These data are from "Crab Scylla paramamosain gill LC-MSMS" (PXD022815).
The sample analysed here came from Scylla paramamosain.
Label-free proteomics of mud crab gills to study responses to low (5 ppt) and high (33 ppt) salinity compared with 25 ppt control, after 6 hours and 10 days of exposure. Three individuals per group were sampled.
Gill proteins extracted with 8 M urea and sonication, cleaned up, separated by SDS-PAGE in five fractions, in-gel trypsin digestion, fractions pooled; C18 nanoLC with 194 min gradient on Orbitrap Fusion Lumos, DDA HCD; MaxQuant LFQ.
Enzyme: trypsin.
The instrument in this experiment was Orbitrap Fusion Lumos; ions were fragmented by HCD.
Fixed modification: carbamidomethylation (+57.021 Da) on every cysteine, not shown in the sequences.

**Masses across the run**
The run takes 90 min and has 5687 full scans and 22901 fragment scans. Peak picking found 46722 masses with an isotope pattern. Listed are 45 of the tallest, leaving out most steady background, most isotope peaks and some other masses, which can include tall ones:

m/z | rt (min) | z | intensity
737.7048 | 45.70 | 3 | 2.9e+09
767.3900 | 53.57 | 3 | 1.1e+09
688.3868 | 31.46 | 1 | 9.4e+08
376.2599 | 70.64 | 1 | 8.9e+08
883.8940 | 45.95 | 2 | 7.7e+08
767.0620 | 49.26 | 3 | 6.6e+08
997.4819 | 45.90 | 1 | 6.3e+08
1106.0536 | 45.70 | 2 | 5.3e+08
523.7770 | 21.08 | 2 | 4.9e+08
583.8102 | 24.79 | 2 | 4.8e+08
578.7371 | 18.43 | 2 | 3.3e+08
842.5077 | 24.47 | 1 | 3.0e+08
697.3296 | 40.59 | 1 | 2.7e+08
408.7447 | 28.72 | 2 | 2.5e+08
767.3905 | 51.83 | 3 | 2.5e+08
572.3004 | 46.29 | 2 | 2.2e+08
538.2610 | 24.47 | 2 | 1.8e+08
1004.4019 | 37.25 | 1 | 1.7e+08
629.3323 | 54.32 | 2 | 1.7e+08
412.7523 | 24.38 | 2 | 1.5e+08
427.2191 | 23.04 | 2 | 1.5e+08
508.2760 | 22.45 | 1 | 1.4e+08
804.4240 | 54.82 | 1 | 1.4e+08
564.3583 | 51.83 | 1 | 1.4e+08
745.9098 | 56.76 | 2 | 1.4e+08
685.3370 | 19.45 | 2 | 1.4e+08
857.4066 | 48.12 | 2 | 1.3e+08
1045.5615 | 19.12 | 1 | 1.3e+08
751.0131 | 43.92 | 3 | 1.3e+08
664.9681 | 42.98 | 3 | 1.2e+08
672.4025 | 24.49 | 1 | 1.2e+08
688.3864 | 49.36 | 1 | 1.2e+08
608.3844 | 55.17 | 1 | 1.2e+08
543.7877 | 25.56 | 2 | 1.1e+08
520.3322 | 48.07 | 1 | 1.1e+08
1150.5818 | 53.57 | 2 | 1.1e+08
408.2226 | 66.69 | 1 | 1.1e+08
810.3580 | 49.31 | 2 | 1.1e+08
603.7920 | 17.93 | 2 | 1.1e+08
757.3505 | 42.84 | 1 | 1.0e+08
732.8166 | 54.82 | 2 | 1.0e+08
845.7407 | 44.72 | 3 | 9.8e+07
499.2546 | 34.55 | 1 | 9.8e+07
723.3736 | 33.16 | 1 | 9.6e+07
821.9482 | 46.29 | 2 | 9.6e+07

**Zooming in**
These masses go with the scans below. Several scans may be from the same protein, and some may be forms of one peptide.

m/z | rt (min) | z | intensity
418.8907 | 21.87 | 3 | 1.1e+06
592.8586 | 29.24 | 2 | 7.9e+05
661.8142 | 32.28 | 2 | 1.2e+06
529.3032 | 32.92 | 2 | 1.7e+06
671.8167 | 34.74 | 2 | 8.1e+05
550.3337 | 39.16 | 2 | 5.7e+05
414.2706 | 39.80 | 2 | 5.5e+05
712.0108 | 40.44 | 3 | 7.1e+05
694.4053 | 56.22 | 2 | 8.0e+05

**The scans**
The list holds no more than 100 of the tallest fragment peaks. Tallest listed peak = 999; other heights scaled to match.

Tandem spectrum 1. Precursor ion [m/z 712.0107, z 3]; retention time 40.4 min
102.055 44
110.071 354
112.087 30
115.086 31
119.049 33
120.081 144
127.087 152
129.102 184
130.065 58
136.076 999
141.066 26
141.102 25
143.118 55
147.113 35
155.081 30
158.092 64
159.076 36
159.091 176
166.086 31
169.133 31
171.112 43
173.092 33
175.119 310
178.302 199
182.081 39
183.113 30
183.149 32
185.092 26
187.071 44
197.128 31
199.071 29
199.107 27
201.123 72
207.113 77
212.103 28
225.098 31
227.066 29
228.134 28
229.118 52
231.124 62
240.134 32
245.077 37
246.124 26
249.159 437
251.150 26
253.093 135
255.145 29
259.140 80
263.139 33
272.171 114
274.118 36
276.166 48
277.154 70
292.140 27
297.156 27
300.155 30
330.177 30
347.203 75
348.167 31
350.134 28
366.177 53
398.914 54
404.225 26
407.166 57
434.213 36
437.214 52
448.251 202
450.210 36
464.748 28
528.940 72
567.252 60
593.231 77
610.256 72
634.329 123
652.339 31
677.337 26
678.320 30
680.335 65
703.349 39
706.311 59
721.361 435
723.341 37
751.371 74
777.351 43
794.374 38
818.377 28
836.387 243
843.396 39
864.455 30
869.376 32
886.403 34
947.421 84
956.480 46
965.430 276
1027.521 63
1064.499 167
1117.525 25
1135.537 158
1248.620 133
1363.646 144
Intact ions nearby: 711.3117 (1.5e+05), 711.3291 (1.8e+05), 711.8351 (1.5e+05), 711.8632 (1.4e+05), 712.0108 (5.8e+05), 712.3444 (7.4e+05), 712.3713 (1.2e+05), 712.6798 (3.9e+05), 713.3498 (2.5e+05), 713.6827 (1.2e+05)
Candidate: YLGEK[Carbamyl]HDLAVEDSWTATR, 85%
Marked peaks: Y immonium at 136.076; a2 at 249.159; y6 at 721.361; H immonium at 110.071; y1 at 175.119; y8 at 965.430; y7 at 836.387; y4 at 448.251; W immonium at 159.091; y9 at 1064.499; y10 at 1135.537; y12 at 1363.646; internal HD at 253.093; y11 at 1248.620; y8-H2O at 947.421; y3 at 347.203; internal DL-CO at 201.123; b2 at 277.154; y1-NH3 at 158.092; internal LG-CO at 143.118; internal HDL at 366.177; internal DL at 229.118; internal HDLA at 437.214; y2 at 276.166; E immonium at 102.055; internal GE at 187.071; internal LG at 171.112; y6-H2O at 703.349; internal ED at 245.077; internal GE-CO at 159.076; internal SW at 274.118; b7 at 886.403; internal TA at 173.092; b7-NH3 at 869.376; internal HD-CO at 225.098; R-NH3 immonium at 112.087; internal LGE at 300.155; y3-NH3 at 330.177; internal TA-H2O at 155.081; internal ED-H2O at 227.066; y7-H2O at 818.377; internal SW-CO at 246.124; y10-H2O at 1117.525

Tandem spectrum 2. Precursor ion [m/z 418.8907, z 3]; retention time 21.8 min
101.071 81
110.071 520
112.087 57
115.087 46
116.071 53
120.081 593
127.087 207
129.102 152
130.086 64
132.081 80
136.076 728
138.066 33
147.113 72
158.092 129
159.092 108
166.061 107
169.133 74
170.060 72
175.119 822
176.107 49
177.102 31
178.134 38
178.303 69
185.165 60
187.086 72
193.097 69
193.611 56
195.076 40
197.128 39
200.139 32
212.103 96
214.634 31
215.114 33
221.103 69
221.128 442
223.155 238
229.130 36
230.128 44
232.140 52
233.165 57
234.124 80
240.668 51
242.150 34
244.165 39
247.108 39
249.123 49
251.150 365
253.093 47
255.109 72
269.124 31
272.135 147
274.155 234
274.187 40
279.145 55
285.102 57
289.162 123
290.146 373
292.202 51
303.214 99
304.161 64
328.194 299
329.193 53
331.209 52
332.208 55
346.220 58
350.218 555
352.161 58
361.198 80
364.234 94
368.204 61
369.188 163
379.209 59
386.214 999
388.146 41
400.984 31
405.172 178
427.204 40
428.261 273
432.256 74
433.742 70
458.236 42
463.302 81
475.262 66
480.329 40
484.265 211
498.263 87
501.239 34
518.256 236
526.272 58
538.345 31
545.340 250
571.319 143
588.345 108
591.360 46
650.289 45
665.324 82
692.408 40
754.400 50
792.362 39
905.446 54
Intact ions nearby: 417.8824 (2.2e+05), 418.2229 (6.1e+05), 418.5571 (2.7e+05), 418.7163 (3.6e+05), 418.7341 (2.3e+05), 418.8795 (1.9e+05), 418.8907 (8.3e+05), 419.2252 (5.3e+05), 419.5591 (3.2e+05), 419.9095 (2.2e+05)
Candidate: VIHIQYDPNR, 99%
Marked peaks: y3 at 386.214; y1 at 175.119; Y immonium at 136.076; b3 at 350.218; H immonium at 110.071; y3-NH3 at 369.188; y2-NH3 at 272.135; y1-NH3 at 158.092; y2 at 289.162; internal IHI at 364.234; b4 at 463.302; Q immonium at 101.071; y3-H2O at 368.204; a2 at 185.165; internal HIQ at 379.209; R-NH3 immonium at 112.087; y3++ at 193.611; b3-H2O at 332.208; y7 at 905.446; b5 at 591.360; y6 at 792.362; y4 at 501.239

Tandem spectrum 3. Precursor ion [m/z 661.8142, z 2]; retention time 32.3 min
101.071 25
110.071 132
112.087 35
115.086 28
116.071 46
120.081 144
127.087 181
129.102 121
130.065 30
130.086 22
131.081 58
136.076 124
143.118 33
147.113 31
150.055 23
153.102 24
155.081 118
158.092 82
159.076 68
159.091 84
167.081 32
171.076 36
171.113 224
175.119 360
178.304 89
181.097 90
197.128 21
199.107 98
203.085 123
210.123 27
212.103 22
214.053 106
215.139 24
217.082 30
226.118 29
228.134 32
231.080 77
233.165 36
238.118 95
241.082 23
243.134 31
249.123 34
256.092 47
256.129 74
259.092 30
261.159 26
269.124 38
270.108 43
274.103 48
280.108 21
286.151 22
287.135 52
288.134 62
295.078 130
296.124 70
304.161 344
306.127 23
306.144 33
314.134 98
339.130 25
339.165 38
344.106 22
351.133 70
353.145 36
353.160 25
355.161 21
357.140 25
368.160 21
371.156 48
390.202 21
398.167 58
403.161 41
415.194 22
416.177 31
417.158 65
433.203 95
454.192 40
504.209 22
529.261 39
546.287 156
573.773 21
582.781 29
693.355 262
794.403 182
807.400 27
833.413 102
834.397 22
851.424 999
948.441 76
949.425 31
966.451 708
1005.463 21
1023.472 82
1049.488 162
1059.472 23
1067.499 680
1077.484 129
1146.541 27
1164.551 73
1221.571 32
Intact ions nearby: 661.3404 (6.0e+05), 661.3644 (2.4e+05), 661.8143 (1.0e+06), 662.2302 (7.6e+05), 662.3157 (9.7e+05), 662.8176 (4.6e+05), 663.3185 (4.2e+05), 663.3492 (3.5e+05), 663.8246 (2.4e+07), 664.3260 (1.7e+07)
Candidate: TGPTDGTFLEER, 99%
Marked peaks: y7 at 851.424; y8 at 966.451; y9 at 1067.499; y1 at 175.119; y2 at 304.161; y5 at 693.355; internal PT-CO at 171.113; y6 at 794.403; internal GP-CO at 127.087; y9-H2O at 1049.488; y4 at 546.287; F immonium at 120.081; internal GP at 155.081; y7-H2O at 833.413; internal PTD at 314.134; internal PT at 199.107; y3 at 433.203; b3-H2O at 238.118; internal PT-H2O at 181.097; y1-NH3 at 158.092; y8-H2O at 948.441; b3 at 256.129; y10 at 1164.551; internal PTD-H2O at 296.124; b2 at 159.076; internal GTF-H2O at 288.134; a2 at 131.081; y2-NH3 at 287.135; internal GPTD at 371.156; internal TDG at 274.103; internal TDG-H2O at 256.092; b5-H2O at 454.192; y4-NH3 at 529.261; b4-H2O at 339.165; internal FL-CO at 233.165; R-NH3 immonium at 112.087; internal TF at 249.123; internal GTF at 306.144; y11 at 1221.571; a3 at 228.134; y3-NH3 at 416.177; y8-NH3 at 949.425; internal LE at 243.134; internal TD at 217.082; internal EE at 259.092; y10++ at 582.781; y10-H2O at 1146.541; internal FL at 261.159; internal LE-CO at 215.139; internal EE-H2O at 241.082; y7-NH3 at 834.397; y2-H2O at 286.151; y3-H2O at 415.194; internal FLE at 390.202; y10-H2O++ at 573.773

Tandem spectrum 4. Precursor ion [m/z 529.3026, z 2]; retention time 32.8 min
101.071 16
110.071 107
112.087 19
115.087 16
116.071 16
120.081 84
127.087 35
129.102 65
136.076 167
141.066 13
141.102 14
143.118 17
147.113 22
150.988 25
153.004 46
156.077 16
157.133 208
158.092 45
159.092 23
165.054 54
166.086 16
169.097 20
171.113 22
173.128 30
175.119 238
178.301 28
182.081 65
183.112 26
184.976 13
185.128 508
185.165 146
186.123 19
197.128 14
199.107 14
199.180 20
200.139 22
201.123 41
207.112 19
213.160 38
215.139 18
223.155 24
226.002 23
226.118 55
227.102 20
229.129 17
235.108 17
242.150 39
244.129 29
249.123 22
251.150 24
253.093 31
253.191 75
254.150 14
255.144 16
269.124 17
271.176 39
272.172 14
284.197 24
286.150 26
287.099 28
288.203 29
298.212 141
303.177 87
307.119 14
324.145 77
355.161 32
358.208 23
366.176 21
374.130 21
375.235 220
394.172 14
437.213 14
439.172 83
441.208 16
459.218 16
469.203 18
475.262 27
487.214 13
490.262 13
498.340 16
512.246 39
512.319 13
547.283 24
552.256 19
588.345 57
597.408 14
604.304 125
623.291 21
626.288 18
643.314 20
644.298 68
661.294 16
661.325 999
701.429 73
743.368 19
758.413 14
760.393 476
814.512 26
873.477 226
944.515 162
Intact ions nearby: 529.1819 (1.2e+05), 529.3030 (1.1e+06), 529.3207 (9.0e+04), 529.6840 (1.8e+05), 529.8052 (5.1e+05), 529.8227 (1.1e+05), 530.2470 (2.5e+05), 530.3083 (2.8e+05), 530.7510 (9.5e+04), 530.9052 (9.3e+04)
Candidate: IALVGGGDSLR, 99%
Marked peaks: y7 at 661.325; b2 at 185.128; y8 at 760.393; y1 at 175.119; y9 at 873.477; y3 at 375.235; a2 at 157.133; y10 at 944.515; internal LV-CO at 185.165; b3 at 298.212; y6 at 604.304; y7-NH3 at 644.298; y1-NH3 at 158.092; internal SL at 201.123; y2-NH3 at 271.176; internal LV at 213.160; internal SL-CO at 173.128; y2 at 288.203; internal GGGD at 287.099; internal SL-H2O at 183.112; y5 at 547.283; internal ALV at 284.197; y3-NH3 at 358.208; y7-H2O at 643.314; y8-NH3 at 743.368; R-NH3 immonium at 112.087; y4 at 490.262

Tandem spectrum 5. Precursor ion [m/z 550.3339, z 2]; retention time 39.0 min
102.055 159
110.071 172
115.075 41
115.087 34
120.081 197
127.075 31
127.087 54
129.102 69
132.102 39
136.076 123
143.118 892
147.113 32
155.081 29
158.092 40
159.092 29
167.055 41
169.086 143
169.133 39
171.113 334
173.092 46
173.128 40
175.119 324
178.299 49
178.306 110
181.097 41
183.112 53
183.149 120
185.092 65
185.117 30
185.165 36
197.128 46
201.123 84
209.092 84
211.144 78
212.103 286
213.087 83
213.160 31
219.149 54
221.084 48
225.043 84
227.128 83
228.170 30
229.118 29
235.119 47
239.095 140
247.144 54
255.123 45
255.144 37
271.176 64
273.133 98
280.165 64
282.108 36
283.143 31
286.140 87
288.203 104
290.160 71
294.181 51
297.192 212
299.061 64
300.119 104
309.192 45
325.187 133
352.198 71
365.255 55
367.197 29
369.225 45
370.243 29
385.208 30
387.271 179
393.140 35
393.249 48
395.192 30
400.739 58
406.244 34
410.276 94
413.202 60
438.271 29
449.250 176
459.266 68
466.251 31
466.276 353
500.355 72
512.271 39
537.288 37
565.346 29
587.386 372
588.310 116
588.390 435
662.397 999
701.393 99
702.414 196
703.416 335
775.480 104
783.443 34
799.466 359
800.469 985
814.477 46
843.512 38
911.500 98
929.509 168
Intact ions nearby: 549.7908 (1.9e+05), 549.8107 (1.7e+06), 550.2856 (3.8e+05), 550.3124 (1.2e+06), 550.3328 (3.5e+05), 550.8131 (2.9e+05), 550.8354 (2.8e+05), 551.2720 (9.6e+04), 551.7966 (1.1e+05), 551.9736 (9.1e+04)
Candidate: GGPLLPVPPPR, 99%
Marked peaks: y6 at 662.397; y4 at 466.276; y1 at 175.119; b3 at 212.103; a4 at 297.192; y4-NH3 at 449.250; b4 at 325.187; y7 at 775.480; a5 at 410.276; y3-NH3 at 352.198; internal PVP at 294.181; y3 at 369.225; y1-NH3 at 158.092; y2-NH3 at 255.144; b5 at 438.271; y5 at 565.346

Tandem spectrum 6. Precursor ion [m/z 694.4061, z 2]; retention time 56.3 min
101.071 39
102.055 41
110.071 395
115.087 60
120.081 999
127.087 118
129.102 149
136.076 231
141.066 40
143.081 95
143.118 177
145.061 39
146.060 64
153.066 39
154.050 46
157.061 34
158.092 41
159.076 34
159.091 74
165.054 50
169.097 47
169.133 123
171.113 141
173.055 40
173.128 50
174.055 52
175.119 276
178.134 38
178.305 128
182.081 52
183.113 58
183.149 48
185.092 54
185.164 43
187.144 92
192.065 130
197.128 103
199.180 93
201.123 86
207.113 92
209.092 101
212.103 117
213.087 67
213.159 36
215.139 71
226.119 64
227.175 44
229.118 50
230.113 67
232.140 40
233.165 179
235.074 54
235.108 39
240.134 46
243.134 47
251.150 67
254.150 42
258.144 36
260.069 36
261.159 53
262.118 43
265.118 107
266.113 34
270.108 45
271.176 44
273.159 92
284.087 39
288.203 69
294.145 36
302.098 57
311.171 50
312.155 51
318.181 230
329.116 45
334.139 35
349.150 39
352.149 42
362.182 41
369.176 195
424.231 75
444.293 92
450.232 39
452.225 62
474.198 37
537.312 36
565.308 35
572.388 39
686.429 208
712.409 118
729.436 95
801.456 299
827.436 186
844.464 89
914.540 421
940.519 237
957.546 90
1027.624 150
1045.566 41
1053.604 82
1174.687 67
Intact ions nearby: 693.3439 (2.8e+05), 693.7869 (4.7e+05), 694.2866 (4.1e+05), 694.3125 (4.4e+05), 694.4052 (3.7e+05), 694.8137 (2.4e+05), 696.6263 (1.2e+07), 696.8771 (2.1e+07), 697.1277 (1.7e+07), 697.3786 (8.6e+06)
Candidate: GLFIIDNK[Carbamyl]GVLR, 65%
Marked peaks: F immonium at 120.081; y1 at 175.119; y8-NH3 at 940.519; b3 at 318.181; y7-NH3 at 827.436; a2 at 143.118; b2 at 171.113; y6-NH3 at 712.409; y6 at 729.436; y4 at 444.293; y8 at 957.546; y7 at 844.464; y9-NH3 at 1053.604; y2 at 288.203; y2-NH3 at 271.176; y1-NH3 at 158.092

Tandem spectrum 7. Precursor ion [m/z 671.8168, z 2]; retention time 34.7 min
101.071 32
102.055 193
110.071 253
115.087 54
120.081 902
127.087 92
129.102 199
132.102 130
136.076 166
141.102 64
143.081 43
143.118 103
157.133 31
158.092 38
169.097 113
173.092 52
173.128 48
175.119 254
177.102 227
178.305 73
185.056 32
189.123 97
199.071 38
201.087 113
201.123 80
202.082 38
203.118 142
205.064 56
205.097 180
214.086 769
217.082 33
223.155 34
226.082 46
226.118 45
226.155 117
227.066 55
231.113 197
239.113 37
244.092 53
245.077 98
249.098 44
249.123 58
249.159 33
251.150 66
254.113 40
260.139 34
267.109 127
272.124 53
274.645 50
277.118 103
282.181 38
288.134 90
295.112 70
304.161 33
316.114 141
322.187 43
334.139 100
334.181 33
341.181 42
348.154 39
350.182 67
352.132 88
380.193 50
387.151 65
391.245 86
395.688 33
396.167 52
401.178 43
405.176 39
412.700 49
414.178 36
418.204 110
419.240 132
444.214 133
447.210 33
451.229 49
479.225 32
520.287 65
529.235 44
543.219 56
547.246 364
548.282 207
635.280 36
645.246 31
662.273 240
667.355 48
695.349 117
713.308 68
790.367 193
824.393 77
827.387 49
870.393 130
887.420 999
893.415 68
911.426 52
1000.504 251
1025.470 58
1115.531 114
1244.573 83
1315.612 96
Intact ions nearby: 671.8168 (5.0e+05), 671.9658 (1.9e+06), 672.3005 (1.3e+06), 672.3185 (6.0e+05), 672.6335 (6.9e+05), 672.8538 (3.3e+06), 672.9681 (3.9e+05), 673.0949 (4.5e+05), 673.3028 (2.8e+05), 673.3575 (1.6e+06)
Candidate: PALHEFESNEGL, 98%
Marked peaks: F immonium at 120.081; H immonium at 110.071; b5 at 548.282; E immonium at 102.055; b4 at 419.240; y1 at 132.102; b6 at 695.349; b2 at 169.097; y2 at 189.123; a4 at 391.245; b7 at 824.393; b8-H2O at 893.415; a5 at 520.287; a2 at 141.102; b9 at 1025.470; internal HEFE at 543.219; b8 at 911.426; internal HEF-H2O at 396.167; internal LHE at 380.193; b7++ at 412.700; internal ALHE at 451.229; a6 at 667.355; internal ALH at 322.187; b3 at 282.181; internal HEF at 414.178; b8-H2O++ at 447.210

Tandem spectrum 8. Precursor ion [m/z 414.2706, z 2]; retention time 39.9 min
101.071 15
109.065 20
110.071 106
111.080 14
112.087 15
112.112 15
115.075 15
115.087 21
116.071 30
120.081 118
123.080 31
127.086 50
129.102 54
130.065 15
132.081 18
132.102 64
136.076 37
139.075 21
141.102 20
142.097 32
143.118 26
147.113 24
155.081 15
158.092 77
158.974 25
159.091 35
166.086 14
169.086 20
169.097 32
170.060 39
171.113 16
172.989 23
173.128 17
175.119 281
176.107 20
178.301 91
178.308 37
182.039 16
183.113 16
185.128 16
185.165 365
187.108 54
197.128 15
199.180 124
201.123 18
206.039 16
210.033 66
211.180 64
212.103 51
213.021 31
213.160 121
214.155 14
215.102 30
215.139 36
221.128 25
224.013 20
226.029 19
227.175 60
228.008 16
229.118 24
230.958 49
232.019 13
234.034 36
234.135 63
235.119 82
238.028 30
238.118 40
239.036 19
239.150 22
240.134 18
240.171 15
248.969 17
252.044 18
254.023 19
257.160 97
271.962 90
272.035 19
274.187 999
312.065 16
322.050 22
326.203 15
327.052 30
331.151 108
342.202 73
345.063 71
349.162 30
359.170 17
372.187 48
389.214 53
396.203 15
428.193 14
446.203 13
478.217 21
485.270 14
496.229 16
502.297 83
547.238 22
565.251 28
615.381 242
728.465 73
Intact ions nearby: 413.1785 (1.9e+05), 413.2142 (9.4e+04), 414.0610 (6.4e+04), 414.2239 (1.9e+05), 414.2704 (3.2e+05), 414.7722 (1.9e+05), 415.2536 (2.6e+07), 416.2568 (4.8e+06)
Candidate: VLLIDVR, 95%
Marked peaks: y2 at 274.187; a2 at 185.165; y1 at 175.119; y5 at 615.381; internal LL-CO at 199.180; b2 at 213.160; y2-NH3 at 257.160; y4 at 502.297; y1-NH3 at 158.092; internal LID at 342.202; y6 at 728.465; internal LL at 227.175; internal DV-CO at 187.108; y3 at 389.214; y3-NH3 at 372.187; internal DV at 215.102; internal ID at 229.118; internal ID-CO at 201.123; R-NH3 immonium at 112.087; y4-NH3 at 485.270

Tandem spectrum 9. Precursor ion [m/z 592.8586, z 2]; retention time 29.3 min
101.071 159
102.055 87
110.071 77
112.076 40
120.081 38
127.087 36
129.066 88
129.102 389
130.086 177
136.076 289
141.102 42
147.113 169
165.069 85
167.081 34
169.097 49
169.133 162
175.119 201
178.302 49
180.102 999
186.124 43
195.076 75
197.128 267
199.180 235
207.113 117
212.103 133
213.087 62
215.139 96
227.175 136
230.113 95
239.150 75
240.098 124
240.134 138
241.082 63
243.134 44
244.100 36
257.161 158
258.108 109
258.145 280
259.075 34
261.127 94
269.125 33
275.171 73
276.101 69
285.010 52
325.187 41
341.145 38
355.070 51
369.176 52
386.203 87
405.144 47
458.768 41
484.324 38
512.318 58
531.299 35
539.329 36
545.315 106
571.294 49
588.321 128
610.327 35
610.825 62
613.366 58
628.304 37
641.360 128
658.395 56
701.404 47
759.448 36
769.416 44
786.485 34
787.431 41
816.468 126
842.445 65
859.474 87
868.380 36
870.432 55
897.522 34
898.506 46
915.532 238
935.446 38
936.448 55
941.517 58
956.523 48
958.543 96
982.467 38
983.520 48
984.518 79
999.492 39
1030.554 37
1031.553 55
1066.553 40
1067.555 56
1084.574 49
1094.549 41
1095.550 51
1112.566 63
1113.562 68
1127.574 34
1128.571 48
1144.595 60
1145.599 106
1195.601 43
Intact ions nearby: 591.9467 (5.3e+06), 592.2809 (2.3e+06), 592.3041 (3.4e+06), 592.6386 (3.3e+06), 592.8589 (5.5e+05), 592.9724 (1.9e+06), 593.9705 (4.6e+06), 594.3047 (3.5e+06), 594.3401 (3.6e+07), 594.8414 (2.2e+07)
Candidate: IIVGTLGGGAK[Carbamyl]R, 40%
Marked peaks: a2 at 199.180; y1 at 175.119; b2 at 227.175; y6 at 588.321; y10 at 958.543; y9 at 859.474; y9-NH3 at 842.445; y10-NH3 at 941.517; y6-NH3 at 571.294; y7 at 701.404; y5 at 531.299

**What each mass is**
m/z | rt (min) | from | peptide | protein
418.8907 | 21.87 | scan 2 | VIHIQYDPNR | 39S ribosomal protein L2, mitochondrial (A0AAW0T8Q7)
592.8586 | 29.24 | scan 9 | IIVGTLGGGAK[Carbamyl]R (only a guess) | 39S ribosomal protein L2, mitochondrial (A0AAW0T8Q7), if the peptide is right
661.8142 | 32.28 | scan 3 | TGPTDGTFLEER | 39S ribosomal protein L2, mitochondrial (A0AAW0T8Q7)
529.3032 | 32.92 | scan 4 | IALVGGGDSLR | 39S ribosomal protein L2, mitochondrial (A0AAW0T8Q7)
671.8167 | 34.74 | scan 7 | PALHEFESNEGL | glutathione transferase (A0AAW0URR1)
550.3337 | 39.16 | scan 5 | GGPLLPVPPPR | Rhodanese domain-containing protein (A0AAW0URQ4)
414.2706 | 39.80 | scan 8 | VLLIDVR | Rhodanese domain-containing protein (A0AAW0URQ4)
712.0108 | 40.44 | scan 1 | YLGEK[Carbamyl]HDLAVEDSWTATR | glutathione transferase (A0AAW0URR1)
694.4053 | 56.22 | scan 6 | GLFIIDNK[Carbamyl]GVLR (uncertain) | thioredoxin-dependent peroxiredoxin (A0AAW0U164), if the peptide is right

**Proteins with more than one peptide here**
- Scans 1 and 7: 2 peptides of glutathione transferase (O3P69_001317, A0AAW0URR1). These scans cover residues 70-87 and 200-211 of its 211 residues.
- Scans 2, 3 and 4: 3 peptides of 39S ribosomal protein L2, mitochondrial (O3P69_015887, A0AAW0T8Q7). These scans cover residues 113-134 and 138-148 of its 325 residues. Scan 9 may belong here too.
- Scans 5 and 8: 2 peptides of Rhodanese domain-containing protein (O3P69_002569, A0AAW0URQ4). These scans cover residues 266-272 and 360-370 of its 373 residues.